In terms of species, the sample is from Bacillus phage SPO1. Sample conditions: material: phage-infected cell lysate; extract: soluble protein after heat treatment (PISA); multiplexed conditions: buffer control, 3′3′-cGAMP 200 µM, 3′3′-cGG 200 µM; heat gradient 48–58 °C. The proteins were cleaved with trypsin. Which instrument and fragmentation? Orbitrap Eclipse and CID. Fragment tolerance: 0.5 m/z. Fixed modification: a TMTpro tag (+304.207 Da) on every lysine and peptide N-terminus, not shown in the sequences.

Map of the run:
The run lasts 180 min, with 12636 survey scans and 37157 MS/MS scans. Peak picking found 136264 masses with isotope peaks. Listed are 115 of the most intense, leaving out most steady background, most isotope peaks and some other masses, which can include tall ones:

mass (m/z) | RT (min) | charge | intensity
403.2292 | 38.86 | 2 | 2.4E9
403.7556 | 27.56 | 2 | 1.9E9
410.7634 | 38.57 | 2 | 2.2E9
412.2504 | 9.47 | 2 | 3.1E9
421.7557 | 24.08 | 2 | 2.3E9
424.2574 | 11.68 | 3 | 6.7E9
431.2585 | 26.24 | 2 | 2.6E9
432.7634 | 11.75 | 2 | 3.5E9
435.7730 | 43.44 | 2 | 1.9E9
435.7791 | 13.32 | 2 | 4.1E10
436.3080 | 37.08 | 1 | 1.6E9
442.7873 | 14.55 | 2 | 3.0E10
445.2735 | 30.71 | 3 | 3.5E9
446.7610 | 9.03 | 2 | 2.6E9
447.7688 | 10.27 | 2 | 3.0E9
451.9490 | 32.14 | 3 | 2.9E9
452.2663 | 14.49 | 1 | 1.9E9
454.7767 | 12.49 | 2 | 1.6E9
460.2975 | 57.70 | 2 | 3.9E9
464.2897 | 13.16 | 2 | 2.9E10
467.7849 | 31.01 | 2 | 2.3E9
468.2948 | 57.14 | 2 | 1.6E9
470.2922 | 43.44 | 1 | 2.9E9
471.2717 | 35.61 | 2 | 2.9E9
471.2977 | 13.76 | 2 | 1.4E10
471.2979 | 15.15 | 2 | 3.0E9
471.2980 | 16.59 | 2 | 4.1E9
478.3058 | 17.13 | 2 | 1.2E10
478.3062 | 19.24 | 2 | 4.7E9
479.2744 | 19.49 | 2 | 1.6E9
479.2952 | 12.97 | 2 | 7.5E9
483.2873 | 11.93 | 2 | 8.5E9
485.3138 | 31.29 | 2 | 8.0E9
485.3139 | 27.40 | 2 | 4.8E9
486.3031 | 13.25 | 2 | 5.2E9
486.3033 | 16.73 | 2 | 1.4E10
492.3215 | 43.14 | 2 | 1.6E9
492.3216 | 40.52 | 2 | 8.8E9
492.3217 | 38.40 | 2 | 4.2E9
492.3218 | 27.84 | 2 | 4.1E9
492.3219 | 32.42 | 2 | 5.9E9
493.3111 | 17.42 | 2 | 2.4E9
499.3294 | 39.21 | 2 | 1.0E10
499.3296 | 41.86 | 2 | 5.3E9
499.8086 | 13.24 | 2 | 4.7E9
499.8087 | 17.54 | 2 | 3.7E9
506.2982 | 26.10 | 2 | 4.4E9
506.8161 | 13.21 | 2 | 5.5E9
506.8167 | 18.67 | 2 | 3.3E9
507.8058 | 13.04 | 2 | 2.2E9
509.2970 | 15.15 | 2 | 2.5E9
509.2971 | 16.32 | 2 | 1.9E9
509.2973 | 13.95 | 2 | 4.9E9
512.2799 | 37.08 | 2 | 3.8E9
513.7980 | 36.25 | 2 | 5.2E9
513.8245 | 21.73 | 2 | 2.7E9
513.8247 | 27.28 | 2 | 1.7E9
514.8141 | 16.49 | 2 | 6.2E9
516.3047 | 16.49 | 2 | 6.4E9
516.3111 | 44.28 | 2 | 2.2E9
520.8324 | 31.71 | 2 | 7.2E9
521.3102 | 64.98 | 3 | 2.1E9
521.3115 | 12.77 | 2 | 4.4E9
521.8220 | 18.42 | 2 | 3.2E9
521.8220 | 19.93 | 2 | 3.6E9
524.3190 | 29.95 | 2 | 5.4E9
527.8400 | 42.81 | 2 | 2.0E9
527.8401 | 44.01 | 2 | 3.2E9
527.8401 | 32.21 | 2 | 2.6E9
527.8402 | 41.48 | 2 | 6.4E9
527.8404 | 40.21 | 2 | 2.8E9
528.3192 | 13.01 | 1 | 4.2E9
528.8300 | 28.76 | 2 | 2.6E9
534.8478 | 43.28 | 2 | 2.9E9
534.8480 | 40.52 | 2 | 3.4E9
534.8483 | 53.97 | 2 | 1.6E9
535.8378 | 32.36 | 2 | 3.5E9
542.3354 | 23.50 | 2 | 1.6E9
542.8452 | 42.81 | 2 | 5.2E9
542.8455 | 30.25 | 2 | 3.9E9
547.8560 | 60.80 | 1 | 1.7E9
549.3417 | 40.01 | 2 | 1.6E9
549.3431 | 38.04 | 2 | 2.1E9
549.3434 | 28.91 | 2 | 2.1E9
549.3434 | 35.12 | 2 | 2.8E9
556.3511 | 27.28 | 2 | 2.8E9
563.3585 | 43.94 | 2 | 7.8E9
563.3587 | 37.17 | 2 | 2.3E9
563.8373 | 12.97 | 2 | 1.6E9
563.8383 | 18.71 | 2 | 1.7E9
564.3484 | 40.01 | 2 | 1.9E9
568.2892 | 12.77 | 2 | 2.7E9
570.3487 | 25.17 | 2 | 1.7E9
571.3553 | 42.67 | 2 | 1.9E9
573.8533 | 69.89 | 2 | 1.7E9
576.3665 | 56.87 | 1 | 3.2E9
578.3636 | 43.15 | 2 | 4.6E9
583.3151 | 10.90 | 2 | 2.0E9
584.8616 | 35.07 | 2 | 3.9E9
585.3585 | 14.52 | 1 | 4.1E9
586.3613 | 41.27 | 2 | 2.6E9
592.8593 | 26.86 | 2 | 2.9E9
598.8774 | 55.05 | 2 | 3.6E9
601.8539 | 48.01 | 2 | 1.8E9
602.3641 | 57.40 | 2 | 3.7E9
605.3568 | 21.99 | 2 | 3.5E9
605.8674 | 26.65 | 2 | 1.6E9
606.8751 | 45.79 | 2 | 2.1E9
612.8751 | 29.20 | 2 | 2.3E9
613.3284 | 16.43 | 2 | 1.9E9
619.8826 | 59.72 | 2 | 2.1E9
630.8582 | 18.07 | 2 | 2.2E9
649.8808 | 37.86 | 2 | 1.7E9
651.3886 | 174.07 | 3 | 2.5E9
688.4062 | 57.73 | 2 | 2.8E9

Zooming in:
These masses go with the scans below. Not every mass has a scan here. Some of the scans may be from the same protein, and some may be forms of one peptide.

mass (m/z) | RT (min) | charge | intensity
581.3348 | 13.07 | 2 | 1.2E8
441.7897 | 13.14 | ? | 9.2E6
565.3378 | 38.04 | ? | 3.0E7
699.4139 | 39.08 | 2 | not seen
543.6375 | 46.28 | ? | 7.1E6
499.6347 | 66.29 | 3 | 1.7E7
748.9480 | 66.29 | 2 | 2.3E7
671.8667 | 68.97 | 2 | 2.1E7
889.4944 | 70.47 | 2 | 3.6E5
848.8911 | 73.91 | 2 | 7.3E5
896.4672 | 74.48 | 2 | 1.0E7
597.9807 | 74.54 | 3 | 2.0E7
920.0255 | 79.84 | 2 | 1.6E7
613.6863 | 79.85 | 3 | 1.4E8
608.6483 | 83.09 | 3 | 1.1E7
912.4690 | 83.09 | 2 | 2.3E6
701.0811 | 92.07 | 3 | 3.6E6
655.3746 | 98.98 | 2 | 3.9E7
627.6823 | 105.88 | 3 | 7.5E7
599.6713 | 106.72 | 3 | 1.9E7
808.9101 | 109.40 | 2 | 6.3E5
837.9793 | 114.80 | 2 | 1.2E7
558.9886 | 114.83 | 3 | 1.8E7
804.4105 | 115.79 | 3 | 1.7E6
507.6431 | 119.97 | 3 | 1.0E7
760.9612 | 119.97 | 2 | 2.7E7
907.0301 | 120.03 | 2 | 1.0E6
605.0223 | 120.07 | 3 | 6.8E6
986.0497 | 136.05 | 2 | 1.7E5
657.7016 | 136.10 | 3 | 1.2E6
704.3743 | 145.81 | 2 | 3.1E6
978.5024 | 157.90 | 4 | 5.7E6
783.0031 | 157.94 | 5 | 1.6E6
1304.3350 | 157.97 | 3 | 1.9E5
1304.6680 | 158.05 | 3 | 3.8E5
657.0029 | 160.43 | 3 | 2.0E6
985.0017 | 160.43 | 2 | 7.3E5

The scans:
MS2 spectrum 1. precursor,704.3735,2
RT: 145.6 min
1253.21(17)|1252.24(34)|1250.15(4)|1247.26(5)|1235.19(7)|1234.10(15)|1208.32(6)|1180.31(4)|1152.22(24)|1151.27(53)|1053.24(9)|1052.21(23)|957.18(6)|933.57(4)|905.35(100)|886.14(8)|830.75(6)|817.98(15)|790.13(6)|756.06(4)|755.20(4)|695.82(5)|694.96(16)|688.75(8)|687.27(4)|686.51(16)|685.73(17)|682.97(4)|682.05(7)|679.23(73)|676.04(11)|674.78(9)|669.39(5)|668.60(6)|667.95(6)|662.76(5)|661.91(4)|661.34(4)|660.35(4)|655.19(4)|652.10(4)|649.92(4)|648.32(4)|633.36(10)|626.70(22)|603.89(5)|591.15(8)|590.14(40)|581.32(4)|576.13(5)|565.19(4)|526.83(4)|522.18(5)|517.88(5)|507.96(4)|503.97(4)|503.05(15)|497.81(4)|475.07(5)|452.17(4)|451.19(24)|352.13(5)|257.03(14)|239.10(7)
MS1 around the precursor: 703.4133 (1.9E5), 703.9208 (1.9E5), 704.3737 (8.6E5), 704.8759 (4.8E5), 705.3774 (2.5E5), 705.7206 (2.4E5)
Assignment: GLDISDFVTH (prob. 99%)
Annotation: 257.03 y2; 475.07 b2; 503.05 y4; 503.97 y4 isotope; 590.14 b3; 591.15 b3 isotope; 694.96 precursor-H2O++; 790.13 b5; 817.98 y7; 905.35 b6; 1052.21 b7; 1053.24 b7 isotope; 1151.27 b8; 1152.22 b8 isotope; 1252.24 b9; 1253.21 b9 isotope

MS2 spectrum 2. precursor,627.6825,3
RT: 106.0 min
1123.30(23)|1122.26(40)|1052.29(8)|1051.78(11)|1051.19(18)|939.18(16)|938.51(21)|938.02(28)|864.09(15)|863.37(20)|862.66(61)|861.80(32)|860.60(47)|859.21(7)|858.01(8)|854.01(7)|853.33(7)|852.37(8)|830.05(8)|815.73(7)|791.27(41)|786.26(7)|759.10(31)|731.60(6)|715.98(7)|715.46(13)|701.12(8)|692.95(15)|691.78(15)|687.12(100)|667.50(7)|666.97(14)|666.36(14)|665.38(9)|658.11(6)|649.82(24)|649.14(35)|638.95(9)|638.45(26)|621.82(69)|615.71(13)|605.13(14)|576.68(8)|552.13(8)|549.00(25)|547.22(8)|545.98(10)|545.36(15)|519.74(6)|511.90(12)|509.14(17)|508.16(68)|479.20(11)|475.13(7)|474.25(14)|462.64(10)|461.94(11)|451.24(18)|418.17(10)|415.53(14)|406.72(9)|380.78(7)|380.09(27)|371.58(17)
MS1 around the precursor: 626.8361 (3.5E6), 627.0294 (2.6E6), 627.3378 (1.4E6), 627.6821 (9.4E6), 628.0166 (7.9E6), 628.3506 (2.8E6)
Assignment: EDLEFIAHNGK (prob. 99%)
Annotation: 380.09 y4++; 415.53 y5++; 451.24 y1; 508.16 y2; 509.14 y2 isotope; 545.98 y7++; 549.00 b2; 605.13 y3-NH3; 666.97 y9++; 687.12 b9++; 759.10 y4; 791.27 b4; 830.05 y5; 938.02 b5; 1051.19 b6; 1122.26 b7; 1123.30 b7 isotope

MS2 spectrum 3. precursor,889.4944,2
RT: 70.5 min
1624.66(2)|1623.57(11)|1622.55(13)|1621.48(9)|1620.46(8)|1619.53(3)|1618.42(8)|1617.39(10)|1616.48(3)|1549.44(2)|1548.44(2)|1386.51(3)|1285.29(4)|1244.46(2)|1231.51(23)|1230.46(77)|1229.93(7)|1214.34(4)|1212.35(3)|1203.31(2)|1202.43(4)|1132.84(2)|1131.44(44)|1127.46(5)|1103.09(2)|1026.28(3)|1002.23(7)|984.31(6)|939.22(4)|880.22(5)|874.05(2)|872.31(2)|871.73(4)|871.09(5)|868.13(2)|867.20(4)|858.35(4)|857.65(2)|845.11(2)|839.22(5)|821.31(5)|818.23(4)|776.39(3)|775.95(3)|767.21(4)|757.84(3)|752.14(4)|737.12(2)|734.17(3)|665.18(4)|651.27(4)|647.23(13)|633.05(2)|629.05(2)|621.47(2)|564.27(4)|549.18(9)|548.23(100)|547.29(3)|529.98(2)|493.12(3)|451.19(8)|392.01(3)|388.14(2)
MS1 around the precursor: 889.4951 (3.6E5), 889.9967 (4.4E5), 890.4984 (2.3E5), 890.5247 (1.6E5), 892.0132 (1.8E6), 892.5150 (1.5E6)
Assignment: STASTSYEVPK (prob. 99%)
Annotation: 392.01 b1; 451.19 y1; 493.12 b2; 548.23 y2; 549.18 y2 isotope; 647.23 y3; 651.27 b4; 734.17 b5-H2O; 752.14 b5; 776.39 y4; 821.31 b6-H2O; 839.22 b6; 984.31 b7-H2O; 1002.23 b7; 1026.28 y6; 1127.46 y7; 1131.44 b8; 1202.43 a9; 1212.35 b9-H2O; 1230.46 b9; 1231.51 b9 isotope; 1386.51 y10

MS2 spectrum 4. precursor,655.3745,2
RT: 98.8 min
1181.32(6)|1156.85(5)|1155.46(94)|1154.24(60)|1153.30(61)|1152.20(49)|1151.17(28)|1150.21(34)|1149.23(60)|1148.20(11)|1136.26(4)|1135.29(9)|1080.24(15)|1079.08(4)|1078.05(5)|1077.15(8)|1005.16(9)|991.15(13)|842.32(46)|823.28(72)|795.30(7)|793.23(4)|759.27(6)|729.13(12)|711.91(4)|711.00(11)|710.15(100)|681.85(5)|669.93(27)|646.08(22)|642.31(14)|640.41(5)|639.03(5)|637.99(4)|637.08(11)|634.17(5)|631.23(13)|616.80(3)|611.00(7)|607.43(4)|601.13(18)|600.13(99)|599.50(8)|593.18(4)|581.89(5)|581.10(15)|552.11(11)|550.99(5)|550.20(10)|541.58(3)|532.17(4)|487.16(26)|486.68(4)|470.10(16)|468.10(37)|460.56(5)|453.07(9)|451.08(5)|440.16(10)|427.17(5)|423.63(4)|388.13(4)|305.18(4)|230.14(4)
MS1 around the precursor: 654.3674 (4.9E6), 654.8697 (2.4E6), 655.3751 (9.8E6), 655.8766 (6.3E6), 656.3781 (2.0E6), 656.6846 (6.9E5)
Assignment: YLELPAGSR (prob. 99%)
Annotation: 440.16 a1; 468.10 b1; 470.10 y5-NH3; 487.16 y5; 581.10 b2; 600.13 y6; 601.13 y6 isotope; 646.08 precursor-H2O++; 710.15 b3; 711.00 b3 isotope; 729.13 y7; 795.30 a4; 823.28 b4; 842.32 y8; 991.15 b6; 1135.29 b8; 1136.26 b8 isotope

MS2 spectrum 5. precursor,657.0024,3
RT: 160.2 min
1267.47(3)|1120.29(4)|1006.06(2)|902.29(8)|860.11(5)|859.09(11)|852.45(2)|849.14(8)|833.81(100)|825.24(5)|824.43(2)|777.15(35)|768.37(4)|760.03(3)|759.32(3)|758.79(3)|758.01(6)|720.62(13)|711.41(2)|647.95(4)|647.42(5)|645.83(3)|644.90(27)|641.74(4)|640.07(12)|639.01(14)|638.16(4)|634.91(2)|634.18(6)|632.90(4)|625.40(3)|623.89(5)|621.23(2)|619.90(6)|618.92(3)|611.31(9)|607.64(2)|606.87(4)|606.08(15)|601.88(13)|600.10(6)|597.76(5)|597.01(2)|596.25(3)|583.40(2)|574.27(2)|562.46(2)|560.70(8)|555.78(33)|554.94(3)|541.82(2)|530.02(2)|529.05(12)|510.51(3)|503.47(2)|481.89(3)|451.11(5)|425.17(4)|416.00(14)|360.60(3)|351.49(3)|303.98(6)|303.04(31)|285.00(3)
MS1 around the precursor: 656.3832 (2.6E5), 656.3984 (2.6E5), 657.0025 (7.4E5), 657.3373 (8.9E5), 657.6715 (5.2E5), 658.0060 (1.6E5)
Assignment: GEQTENFTTQIIHF (prob. 99%)
Annotation: 303.04 y2; 416.00 y3; 503.47 y8++; 529.05 y4; 530.02 y4 isotope; 555.78 b7++; 560.70 y9++; 606.08 b8++; 639.01 y5-H2O; 720.62 b10++; 777.15 b11++; 833.81 b12++; 849.14 b5; 859.09 y7; 860.11 y7 isotope; 902.29 b13++; 1120.29 y9

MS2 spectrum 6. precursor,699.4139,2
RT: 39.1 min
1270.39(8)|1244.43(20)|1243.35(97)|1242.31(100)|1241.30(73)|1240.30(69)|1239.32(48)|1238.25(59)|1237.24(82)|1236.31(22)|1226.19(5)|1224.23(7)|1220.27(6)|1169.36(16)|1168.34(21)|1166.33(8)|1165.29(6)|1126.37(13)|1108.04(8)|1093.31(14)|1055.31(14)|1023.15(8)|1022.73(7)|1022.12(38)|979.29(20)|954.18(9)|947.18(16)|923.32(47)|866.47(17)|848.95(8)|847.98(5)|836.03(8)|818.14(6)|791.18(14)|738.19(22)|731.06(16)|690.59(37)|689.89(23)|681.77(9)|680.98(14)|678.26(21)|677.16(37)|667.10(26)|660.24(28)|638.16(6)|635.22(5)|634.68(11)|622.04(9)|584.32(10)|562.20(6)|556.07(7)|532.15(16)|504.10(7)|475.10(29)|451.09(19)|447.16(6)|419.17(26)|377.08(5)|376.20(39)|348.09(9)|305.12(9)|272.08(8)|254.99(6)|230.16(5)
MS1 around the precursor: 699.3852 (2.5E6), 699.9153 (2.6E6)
Assignment: NIQASEK (prob. 80%)
Annotation: 419.17 b1; 451.09 y1; 504.10 a2; 532.15 b2; 562.20 y2-H2O; 660.24 b3; 667.10 y3; 690.59 precursor-H2O++; 731.06 b4; 738.19 y4; 818.14 b5; 866.47 y5; 947.18 b6; 979.29 y6

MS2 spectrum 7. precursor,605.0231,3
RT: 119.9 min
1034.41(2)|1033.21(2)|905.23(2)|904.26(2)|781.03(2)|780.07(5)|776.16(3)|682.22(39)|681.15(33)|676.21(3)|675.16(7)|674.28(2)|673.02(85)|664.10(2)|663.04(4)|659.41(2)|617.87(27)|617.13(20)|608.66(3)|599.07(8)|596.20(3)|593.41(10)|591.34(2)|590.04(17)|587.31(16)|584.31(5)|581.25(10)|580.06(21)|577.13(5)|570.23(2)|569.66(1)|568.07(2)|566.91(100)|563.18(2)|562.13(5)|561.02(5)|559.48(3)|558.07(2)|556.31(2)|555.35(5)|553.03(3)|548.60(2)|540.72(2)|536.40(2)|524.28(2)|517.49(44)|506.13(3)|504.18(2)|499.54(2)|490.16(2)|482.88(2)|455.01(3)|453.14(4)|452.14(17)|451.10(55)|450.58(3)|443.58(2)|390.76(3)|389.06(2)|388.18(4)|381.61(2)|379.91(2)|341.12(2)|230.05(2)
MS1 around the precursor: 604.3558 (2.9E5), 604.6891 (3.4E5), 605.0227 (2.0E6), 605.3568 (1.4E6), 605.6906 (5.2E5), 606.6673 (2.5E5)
Assignment: VSAITQEVTEK (prob. 99%)
Annotation: 451.10 y1; 452.14 y1 isotope; 455.01 y5++; 517.49 b7++; 566.91 b8++; 580.06 y2; 581.25 y2 isotope; 599.07 precursor-H2O+++; 617.13 b9++ or y8-H2O++; 675.16 b4; 676.21 b4 isotope; 681.15 y3; 682.22 b10++; 776.16 b5; 904.26 b6; 905.23 b6 isotope; 1033.21 b7

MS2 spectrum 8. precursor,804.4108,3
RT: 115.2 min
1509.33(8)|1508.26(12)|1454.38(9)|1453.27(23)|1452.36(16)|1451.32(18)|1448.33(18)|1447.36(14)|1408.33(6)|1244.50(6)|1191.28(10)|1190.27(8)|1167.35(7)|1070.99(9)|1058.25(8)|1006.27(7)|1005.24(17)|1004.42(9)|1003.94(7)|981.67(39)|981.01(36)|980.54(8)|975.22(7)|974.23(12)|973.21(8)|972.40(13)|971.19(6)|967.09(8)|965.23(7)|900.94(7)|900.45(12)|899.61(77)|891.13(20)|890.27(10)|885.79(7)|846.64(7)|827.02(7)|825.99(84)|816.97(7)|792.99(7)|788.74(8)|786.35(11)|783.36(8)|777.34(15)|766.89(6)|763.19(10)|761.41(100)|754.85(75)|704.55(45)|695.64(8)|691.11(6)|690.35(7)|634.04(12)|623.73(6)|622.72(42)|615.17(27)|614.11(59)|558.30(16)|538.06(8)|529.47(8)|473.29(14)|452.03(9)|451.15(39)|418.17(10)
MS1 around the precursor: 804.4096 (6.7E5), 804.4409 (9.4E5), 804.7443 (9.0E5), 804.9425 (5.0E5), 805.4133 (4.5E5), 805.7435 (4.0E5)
Assignment: HIM[Oxidation]ENLGEYNEFYK (prob. 99%)
Annotation: 451.15 y1; 452.03 y1 isotope; 473.29 b5++; 558.30 b7++; 614.11 y2; 615.17 y2 isotope; 622.72 b8++; 704.55 b9++; 761.41 y3 or b10++; 816.97 b11-H2O++; 825.99 b11++; 890.27 y4 or b12-H2O++; 899.61 b12++; 972.40 b13-NH3++ or b13-H2O++; 981.01 b13++; 1004.42 y5; 1058.25 b6; 1167.35 y6; 1244.50 b8

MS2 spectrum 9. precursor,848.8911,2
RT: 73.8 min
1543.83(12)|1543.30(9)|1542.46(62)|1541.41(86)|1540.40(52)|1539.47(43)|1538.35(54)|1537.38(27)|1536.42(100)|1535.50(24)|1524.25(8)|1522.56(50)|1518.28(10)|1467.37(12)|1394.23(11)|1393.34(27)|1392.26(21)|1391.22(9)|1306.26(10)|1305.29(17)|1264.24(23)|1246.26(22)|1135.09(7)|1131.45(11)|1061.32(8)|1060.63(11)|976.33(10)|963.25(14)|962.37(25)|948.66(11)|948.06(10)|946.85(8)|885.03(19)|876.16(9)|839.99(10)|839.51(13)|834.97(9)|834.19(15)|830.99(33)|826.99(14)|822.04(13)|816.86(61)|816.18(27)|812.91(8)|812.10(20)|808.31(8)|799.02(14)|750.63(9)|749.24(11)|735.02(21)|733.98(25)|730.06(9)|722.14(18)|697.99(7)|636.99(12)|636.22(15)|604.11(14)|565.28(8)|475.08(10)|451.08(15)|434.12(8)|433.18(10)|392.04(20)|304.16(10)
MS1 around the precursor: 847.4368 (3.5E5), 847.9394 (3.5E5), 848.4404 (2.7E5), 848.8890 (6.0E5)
Assignment: SGSWYSYEEER (prob. 90%)
Annotation: 392.04 b1; 722.14 b4; 812.10 y6; 812.91 y6 isotope; 839.51 precursor-H2O++; 1246.26 b8-H2O; 1264.24 b8; 1305.29 y10; 1306.26 y10 isotope; 1393.34 b9; 1394.23 b9 isotope; 1522.56 b10

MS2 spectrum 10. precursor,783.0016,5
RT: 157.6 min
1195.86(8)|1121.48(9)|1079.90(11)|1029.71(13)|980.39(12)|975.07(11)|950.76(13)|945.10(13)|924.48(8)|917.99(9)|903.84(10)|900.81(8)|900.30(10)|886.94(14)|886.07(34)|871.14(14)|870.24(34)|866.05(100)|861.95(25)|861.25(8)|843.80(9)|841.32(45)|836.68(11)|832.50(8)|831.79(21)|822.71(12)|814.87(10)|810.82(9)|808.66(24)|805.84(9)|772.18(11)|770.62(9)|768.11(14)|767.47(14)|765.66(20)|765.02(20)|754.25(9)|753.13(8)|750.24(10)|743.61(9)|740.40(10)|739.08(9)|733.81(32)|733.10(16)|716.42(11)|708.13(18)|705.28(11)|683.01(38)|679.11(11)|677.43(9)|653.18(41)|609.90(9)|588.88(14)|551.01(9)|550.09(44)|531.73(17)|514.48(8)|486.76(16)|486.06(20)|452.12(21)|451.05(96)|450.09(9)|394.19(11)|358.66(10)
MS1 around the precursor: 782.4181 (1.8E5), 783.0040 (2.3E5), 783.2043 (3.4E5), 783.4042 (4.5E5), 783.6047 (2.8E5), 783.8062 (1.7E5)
Assignment: GALIGALAGNNEYINAEGTNEQTQDPSAQEVK (prob. 90%)
Annotation: 451.05 y1 or b7++; 550.09 y2; 551.01 y2 isotope; 716.42 b5; 768.11 y11++

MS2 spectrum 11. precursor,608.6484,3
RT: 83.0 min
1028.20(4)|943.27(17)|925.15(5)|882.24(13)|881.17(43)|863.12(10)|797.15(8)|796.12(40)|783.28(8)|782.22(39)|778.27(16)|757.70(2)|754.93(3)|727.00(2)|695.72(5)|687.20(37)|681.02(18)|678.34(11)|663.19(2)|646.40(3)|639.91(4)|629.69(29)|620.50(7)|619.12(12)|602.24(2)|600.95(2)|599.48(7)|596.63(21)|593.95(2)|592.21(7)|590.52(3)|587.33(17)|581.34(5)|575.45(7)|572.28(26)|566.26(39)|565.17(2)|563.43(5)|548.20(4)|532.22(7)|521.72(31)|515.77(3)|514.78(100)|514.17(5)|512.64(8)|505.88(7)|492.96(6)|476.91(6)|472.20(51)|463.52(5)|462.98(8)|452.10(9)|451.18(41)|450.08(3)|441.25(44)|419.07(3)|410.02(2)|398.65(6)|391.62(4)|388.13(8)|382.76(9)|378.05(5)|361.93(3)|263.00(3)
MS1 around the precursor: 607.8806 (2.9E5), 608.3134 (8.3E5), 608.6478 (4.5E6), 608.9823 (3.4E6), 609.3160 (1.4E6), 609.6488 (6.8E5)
Assignment: NLSYVM[Oxidation]DDDK (prob. 99%)
Annotation: 419.07 b1; 441.25 b5++; 451.18 y1; 452.10 y1 isotope; 462.98 y5-H2O++; 472.20 y5++; 512.64 y6-H2O++; 514.17 b2-H2O; 514.78 b6++; 521.72 y6++; 532.22 b2; 548.20 y2-H2O; 566.26 y2; 572.28 b7++; 619.12 b3; 629.69 b8++; 663.19 y3-H2O; 678.34 b9-H2O++; 681.02 y3; 687.20 b9++; 778.27 y4-H2O; 782.22 b4; 783.28 b4 isotope; 796.12 y4; 797.15 y4 isotope; 881.17 b5; 882.24 b5 isotope; 943.27 y5; 1028.20 b6

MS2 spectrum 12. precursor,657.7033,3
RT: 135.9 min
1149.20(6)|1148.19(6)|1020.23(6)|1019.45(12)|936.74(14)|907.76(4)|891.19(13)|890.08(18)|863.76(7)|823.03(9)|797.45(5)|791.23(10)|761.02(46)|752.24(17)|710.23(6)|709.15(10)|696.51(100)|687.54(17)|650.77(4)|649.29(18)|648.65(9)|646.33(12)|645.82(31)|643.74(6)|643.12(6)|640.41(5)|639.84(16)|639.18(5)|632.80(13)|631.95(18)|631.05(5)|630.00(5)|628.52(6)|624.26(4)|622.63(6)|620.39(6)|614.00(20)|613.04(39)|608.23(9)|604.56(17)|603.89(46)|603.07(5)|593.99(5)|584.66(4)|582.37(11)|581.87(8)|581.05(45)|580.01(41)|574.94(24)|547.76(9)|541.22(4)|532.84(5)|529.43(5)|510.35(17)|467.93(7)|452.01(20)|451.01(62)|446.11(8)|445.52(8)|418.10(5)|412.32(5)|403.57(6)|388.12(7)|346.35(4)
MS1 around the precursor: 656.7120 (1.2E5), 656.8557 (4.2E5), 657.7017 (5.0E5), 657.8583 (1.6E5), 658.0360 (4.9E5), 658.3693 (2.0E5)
Assignment: YIPLVEENEEK (prob. 99%)
Annotation: 446.11 b5++; 451.01 y1; 452.01 y1 isotope; 467.93 b1; 510.35 b6++; 541.22 y6++; 574.94 b7++; 580.01 y2; 581.05 b2; 581.87 b2 isotope; 622.63 b8-H2O++; 631.95 b8++; 696.51 b9++; 709.15 y3; 710.23 y3 isotope; 752.24 y10++; 761.02 b10++; 791.23 b4; 823.03 y4; 1019.45 b6

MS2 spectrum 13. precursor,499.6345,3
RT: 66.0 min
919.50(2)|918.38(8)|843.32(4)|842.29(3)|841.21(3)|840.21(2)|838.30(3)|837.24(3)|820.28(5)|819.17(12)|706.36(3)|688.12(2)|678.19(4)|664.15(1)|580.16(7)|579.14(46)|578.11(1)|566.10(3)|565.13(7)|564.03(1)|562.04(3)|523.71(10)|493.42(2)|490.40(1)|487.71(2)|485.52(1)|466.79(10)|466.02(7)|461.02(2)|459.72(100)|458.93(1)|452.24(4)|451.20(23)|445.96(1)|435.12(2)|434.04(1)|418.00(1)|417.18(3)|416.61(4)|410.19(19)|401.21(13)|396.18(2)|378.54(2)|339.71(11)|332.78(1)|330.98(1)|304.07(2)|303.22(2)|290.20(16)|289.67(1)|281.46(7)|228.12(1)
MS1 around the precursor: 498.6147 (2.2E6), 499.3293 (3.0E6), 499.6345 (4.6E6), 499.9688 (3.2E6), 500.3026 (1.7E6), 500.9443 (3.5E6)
Assignment: QGESLVQK (prob. 98%)
Annotation: 290.20 y2++; 339.71 y3++; 396.18 y4++; 401.21 b5-H2O++; 410.19 b5++; 451.20 y1; 452.24 y1 isotope; 459.72 b6++; 523.71 b7++ or y7-H2O++; 579.14 y2; 580.16 y2 isotope; 678.19 y3; 706.36 b4; 819.17 b5; 820.28 b5 isotope; 918.38 b6; 919.50 b6 isotope

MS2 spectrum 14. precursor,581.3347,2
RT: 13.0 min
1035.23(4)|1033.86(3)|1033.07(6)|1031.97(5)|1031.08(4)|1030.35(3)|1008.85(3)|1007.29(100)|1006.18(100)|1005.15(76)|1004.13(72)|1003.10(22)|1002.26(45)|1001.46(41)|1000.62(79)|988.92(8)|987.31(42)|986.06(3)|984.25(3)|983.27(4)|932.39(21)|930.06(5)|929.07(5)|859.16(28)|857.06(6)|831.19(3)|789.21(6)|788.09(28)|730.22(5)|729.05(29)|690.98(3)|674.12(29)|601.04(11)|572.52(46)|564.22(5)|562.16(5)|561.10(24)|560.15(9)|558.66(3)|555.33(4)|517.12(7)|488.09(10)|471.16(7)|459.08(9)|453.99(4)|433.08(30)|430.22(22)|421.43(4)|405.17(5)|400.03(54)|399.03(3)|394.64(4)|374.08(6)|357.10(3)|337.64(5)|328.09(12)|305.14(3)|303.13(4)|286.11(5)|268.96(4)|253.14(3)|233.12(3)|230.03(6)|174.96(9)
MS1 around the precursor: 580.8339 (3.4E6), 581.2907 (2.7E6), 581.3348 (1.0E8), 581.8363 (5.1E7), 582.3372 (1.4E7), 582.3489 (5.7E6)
Assignment: QQLNAQR (prob. 99%)
Annotation: 174.96 y1; 303.13 y2; 374.08 y3; 405.17 a1; 433.08 b1; 488.09 y4; 561.10 b2; 562.16 b2 isotope; 572.52 precursor-H2O++; 601.04 y5; 674.12 b3; 729.05 y6; 730.22 y6 isotope; 788.09 b4; 789.21 b4 isotope; 859.16 b5; 987.31 b6

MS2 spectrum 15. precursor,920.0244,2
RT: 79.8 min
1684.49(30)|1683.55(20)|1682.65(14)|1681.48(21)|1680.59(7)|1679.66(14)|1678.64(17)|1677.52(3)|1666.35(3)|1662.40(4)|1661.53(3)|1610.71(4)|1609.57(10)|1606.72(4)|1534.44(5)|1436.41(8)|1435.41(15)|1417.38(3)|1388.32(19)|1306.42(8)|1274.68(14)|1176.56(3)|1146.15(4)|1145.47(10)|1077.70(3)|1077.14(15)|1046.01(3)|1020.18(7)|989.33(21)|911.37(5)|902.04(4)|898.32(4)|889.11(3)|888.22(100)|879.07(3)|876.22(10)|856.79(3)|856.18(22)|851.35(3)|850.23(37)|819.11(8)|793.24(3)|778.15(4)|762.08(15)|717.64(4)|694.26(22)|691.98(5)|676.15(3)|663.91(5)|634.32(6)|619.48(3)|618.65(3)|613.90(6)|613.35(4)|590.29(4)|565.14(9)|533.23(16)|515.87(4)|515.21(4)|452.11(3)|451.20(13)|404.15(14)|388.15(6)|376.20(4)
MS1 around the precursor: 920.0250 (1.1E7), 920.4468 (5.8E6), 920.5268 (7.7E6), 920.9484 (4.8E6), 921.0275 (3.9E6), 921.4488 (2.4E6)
Assignment: VETQGGIGVENK (prob. 99%)
Annotation: 376.20 a1; 404.15 b1; 451.20 y1; 452.11 y1 isotope; 515.21 b2-H2O; 533.23 b2; 565.14 y2; 634.32 b3; 676.15 y3-H2O; 694.26 y3; 762.08 b4; 793.24 y4; 819.11 b5; 850.23 y5; 851.35 y5 isotope; 876.22 b6; 989.33 b7; 1020.18 y7; 1077.14 y8; 1145.47 b9; 1274.68 b10; 1306.42 y10; 1388.32 b11; 1435.41 y11; 1436.41 y11 isotope

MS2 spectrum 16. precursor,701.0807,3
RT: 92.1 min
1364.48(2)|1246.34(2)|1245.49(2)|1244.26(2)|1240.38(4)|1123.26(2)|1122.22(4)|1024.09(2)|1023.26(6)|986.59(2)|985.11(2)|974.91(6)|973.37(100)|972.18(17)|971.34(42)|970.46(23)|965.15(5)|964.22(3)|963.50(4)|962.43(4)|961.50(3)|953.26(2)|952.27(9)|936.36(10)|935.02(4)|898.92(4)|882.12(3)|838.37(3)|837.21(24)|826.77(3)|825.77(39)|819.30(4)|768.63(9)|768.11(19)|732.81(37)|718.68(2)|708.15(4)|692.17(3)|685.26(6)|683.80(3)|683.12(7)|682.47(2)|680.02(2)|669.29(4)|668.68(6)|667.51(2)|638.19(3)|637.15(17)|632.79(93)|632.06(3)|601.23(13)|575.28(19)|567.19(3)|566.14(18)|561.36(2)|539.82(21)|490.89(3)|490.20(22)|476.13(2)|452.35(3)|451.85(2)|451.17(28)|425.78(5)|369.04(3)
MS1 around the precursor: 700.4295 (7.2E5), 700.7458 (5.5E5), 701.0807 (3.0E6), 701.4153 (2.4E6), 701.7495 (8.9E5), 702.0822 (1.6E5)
Assignment: KLEVADEAADK (prob. 99%)
Annotation: 369.04 b1++; 425.78 b2++; 451.17 y1; 490.20 b3++; 539.82 b4++; 566.14 y2; 567.19 y2 isotope; 575.28 b5++; 632.79 b6++; 637.15 y3; 638.19 y3 isotope; 708.15 y4; 732.81 b8++; 768.11 b9++; 819.30 y5-H2O; 825.77 b10++; 837.21 y5; 838.37 y5 isotope; 952.27 y6; 953.26 y6 isotope; 961.50 b3-H2O; 962.43 b3-NH3; 1023.26 y7; 1024.09 y7 isotope; 1364.48 y10

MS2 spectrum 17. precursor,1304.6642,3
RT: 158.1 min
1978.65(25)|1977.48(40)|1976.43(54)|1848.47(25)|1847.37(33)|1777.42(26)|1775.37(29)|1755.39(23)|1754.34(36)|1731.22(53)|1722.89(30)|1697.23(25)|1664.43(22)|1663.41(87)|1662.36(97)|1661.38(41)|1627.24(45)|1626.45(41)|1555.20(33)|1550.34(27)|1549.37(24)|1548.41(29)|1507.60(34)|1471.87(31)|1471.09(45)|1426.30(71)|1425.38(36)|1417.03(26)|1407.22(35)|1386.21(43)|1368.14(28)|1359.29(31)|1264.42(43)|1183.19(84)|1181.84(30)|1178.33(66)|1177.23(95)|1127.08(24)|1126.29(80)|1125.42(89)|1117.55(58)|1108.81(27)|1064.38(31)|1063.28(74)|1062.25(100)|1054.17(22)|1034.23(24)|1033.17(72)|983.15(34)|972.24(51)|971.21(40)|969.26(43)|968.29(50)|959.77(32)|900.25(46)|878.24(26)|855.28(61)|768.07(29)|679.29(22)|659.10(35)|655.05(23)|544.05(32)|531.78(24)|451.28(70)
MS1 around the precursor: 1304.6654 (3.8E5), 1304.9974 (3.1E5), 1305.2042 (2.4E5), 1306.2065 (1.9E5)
Assignment: GALIGALAGNN[Deamidated]EYINAEGTNEQTQDPSAQEVK (prob. 25%); else GALIGALAGN[Deamidated]NEYINAEGTNEQTQDPSAQEVK (prob. 25%); else GALIGALAGNNEYINAEGTN[Deamidated]EQTQDPSAQEVK (prob. 15%); else GALIGALAGNNEYIN[Deamidated]AEGTNEQTQDPSAQEVK (prob. 15%)
Annotation for the leading candidate: 531.78 y7++; 659.10 b4; 679.29 y3; 768.07 y11++; 878.24 y5; 900.25 b7; 968.29 y15++; 971.21 b8; 1033.17 y16++; 1062.25 y7; 1063.28 y7 isotope; 1177.23 y8; 1178.33 y8 isotope; 1181.84 y19++; 1368.14 b24++; 1417.03 b25-NH3++ or b25-H2O++; 1425.38 b25++; 1471.09 y24++; 1627.24 y28++; 1731.22 b31++; 1777.42 y13

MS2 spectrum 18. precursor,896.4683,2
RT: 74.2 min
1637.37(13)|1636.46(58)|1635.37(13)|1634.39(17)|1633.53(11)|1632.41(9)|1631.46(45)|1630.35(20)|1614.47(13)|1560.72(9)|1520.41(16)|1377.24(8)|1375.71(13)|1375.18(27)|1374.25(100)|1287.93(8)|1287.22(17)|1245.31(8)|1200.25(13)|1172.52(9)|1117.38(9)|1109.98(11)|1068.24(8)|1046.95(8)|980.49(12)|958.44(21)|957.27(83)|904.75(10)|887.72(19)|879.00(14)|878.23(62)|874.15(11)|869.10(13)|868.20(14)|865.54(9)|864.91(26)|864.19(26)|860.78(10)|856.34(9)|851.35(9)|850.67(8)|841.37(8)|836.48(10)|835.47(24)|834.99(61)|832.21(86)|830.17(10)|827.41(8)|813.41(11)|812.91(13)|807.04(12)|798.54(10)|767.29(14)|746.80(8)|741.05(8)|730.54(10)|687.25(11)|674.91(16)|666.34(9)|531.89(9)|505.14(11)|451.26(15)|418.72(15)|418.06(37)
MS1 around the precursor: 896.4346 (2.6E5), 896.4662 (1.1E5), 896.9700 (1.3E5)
Assignment: LSSNEPNAQQFPR (prob. 99%)
Annotation: 418.06 b1; 505.14 b2; 674.91 y5; 807.04 a5; 834.99 b5; 957.27 y8; 958.44 y8 isotope; 1068.24 y9-H2O; 1117.38 b8; 1200.25 y10; 1245.31 b9; 1287.22 y11; 1374.25 y12; 1375.18 y12 isotope; 1520.41 b11

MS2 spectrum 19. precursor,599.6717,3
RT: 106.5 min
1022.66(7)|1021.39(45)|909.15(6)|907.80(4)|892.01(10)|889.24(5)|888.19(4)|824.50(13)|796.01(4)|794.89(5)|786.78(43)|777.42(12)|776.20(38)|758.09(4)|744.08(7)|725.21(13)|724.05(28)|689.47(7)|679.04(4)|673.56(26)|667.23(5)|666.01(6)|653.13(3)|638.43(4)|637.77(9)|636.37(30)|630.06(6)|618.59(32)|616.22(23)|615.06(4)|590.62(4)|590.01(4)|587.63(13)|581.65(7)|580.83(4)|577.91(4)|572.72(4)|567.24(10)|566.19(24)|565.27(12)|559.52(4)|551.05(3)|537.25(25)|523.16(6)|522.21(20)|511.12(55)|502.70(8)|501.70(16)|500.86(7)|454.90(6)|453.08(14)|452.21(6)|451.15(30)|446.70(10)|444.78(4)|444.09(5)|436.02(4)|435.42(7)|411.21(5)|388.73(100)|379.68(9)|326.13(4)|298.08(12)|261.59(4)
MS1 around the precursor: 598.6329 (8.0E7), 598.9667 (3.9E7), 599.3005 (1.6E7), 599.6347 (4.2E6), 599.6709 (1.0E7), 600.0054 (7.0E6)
Assignment: SFNAPAEPLDK (prob. 99%)
Annotation: 388.73 y4++; 411.21 b5++; 446.70 b6++; 451.15 y1; 452.21 y1 isotope; 453.08 y5++; 511.12 a2 or b7++; 537.25 y7++; 566.19 y2; 567.24 y2 isotope; 572.72 y8++; 616.22 b9++; 653.13 b3; 673.56 b10++; 724.05 b4; 725.21 b4 isotope; 776.20 y4; 1021.39 b7

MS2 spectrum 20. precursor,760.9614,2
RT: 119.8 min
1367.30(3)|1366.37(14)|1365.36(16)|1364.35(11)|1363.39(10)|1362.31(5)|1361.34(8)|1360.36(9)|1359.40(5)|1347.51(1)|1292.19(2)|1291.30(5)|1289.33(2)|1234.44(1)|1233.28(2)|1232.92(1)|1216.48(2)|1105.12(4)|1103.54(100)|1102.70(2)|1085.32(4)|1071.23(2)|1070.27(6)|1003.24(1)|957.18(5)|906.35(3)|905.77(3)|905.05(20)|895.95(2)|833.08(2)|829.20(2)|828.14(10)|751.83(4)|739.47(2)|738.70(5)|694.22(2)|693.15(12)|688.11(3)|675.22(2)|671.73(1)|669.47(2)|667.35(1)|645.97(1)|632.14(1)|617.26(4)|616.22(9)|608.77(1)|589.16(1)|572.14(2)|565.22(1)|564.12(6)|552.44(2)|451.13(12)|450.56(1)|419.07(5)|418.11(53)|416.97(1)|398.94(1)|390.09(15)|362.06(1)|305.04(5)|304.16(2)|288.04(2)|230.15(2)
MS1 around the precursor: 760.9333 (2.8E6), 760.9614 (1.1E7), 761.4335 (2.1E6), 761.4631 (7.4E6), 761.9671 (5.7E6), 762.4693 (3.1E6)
Assignment: LPTPDEIK (prob. 95%)
Annotation: 390.09 a1; 418.11 b1; 419.07 b1 isotope; 451.13 y1; 564.12 y2; 565.22 y2 isotope; 616.22 b3; 617.26 b3 isotope; 693.15 y3; 694.22 y3 isotope; 751.83 precursor-H2O++; 828.14 b5; 829.20 b5 isotope; 905.05 y5; 957.18 b6; 1070.27 b7; 1071.23 b7 isotope; 1085.32 y7-H2O; 1103.54 y7

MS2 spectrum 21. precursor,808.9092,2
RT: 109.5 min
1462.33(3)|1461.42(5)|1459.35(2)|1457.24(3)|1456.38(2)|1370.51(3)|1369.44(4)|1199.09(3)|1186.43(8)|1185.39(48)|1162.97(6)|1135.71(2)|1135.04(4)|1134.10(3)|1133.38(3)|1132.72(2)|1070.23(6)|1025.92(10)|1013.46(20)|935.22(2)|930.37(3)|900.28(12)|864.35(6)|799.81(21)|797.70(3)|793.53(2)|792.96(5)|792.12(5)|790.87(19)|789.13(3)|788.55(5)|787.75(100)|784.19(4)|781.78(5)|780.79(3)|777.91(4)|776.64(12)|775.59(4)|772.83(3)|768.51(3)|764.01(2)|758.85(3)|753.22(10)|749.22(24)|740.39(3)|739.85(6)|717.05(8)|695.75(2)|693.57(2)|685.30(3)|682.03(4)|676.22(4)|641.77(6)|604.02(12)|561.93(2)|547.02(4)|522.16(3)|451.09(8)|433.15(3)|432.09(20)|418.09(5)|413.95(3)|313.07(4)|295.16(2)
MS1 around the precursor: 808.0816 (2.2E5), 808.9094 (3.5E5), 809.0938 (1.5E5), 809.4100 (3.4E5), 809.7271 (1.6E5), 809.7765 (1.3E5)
Assignment: ITYAM[Oxidation]IGDPSQT (prob. 99%)
Annotation: 413.95 y4-H2O; 418.09 b1; 432.09 y4; 433.15 y4 isotope; 547.02 y5; 604.02 y6; 682.03 b3; 717.05 y7; 753.22 b4; 799.81 precursor-H2O++; 864.35 y8; 900.28 b5; 935.22 y9; 1013.46 b6; 1070.23 b7; 1185.39 b8; 1186.43 b8 isotope; 1369.44 b10; 1370.51 b10 isotope

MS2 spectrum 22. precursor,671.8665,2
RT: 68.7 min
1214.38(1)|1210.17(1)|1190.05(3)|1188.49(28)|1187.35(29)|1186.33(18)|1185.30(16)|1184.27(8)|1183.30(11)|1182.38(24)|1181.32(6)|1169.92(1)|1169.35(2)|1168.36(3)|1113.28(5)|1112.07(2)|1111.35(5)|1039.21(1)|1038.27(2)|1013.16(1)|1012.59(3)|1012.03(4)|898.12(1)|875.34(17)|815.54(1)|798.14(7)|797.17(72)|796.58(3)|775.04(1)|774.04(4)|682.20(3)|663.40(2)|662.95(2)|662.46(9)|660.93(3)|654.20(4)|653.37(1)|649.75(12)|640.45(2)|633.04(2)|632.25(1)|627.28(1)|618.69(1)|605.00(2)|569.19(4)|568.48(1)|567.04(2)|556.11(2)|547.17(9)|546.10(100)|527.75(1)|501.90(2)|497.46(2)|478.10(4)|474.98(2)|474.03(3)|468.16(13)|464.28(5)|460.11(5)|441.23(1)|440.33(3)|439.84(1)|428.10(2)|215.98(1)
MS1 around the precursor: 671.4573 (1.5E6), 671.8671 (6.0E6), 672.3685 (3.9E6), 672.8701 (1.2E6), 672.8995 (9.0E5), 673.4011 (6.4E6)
Assignment: YTLDTNVGR (prob. 99%)
Annotation: 468.16 b1; 546.10 y5; 547.17 y5 isotope; 569.19 b2; 654.20 a3; 660.93 y6; 662.46 precursor-H2O++; 682.20 b3; 774.04 y7; 775.04 y7 isotope; 797.17 b4; 798.14 b4 isotope; 875.34 y8; 1111.35 b7; 1168.36 b8; 1169.35 b8 isotope

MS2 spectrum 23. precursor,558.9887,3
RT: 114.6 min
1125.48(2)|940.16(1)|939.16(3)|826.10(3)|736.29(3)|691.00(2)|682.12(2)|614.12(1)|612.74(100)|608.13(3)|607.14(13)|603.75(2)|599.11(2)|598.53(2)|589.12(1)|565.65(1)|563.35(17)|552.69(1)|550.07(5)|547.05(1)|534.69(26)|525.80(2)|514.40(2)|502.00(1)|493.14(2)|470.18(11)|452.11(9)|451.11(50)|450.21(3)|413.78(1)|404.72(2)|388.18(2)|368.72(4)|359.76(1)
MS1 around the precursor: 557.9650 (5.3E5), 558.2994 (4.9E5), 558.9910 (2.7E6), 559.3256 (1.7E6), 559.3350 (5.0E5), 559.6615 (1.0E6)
Assignment: FTESGLEGVK (prob. 99%)
Annotation: 368.72 y4++; 451.11 y1; 470.18 b6++; 534.69 b7++; 550.07 y2; 563.35 b8++; 607.14 y3; 608.13 y3 isotope; 612.74 b9++ or y9++; 736.29 y4; 826.10 b5; 939.16 b6; 940.16 b6 isotope; 1125.48 b8

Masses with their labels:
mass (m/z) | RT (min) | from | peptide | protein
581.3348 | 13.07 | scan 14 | QQLNAQR | -
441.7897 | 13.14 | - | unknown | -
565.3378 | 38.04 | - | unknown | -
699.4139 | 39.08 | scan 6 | NIQASEK (uncertain) | -
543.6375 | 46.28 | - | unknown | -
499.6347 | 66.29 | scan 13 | QGESLVQK | Gp3.2 (B6V2N5)
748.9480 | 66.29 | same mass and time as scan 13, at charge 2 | QGESLVQK | Gp3.2 (B6V2N5)
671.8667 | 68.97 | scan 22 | YTLDTNVGR | -
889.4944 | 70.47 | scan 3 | STASTSYEVPK | -
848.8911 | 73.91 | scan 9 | SGSWYSYEEER | -
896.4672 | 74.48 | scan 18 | LSSNEPNAQQFPR | DNA polymerase (P30314)
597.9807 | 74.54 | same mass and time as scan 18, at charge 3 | LSSNEPNAQQFPR | DNA polymerase (P30314)
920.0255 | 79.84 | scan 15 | VETQGGIGVENK | -
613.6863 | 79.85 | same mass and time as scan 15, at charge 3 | VETQGGIGVENK | -
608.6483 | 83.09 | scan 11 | NLSYVM[Oxidation]DDDK | Gp3.2 (B6V2N5)
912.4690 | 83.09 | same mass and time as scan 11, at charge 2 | NLSYVM[Oxidation]DDDK | Gp3.2 (B6V2N5)
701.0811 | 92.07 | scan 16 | KLEVADEAADK | -
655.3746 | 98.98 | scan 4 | YLELPAGSR | DNA polymerase (P30314)
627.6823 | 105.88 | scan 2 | EDLEFIAHNGK | DNA polymerase (P30314)
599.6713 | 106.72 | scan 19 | SFNAPAEPLDK | Gp3.2 (B6V2N5)
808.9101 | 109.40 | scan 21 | ITYAM[Oxidation]IGDPSQT | -
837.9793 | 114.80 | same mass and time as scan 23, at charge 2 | FTESGLEGVK | -
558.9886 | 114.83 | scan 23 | FTESGLEGVK | -
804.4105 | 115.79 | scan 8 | HIM[Oxidation]ENLGEYNEFYK | DNA polymerase (P30314)
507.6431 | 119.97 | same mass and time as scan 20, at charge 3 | LPTPDEIK | DNA polymerase (P30314)
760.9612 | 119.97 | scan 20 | LPTPDEIK | DNA polymerase (P30314)
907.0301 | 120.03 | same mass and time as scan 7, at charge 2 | VSAITQEVTEK | -
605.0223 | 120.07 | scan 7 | VSAITQEVTEK | -
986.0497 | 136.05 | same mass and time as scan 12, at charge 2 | YIPLVEENEEK | DNA polymerase (P30314)
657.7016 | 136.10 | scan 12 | YIPLVEENEEK | DNA polymerase (P30314)
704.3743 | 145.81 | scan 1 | GLDISDFVTH | Gp3.2 (B6V2N5)
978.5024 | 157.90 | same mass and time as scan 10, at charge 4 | GALIGALAGNNEYINAEGTNEQTQDPSAQEVK | -
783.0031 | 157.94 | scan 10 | GALIGALAGNNEYINAEGTNEQTQDPSAQEVK | -
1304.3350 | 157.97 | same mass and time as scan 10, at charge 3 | GALIGALAGNNEYINAEGTNEQTQDPSAQEVK | -
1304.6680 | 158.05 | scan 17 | GALIGALAGNN[Deamidated]EYINAEGTNEQTQDPSAQEVK (only a guess) | -
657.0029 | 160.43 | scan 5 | GEQTENFTTQIIHF | -
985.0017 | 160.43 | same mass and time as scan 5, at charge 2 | GEQTENFTTQIIHF | -

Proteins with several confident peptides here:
- Scans 1, 11, 13 and 19: 4 peptides of Gp3.2 (3.2, B6V2N5). These scans cover residues 39-56, 159-169 and 199-208 of its 256 residues.
- Scans 2, 4, 8, 12, 18 and 20: 6 peptides of DNA polymerase (31, P30314). These scans cover residues 82-89, 200-208, 286-296, 389-399, 591-603 and 837-850 of its 924 residues.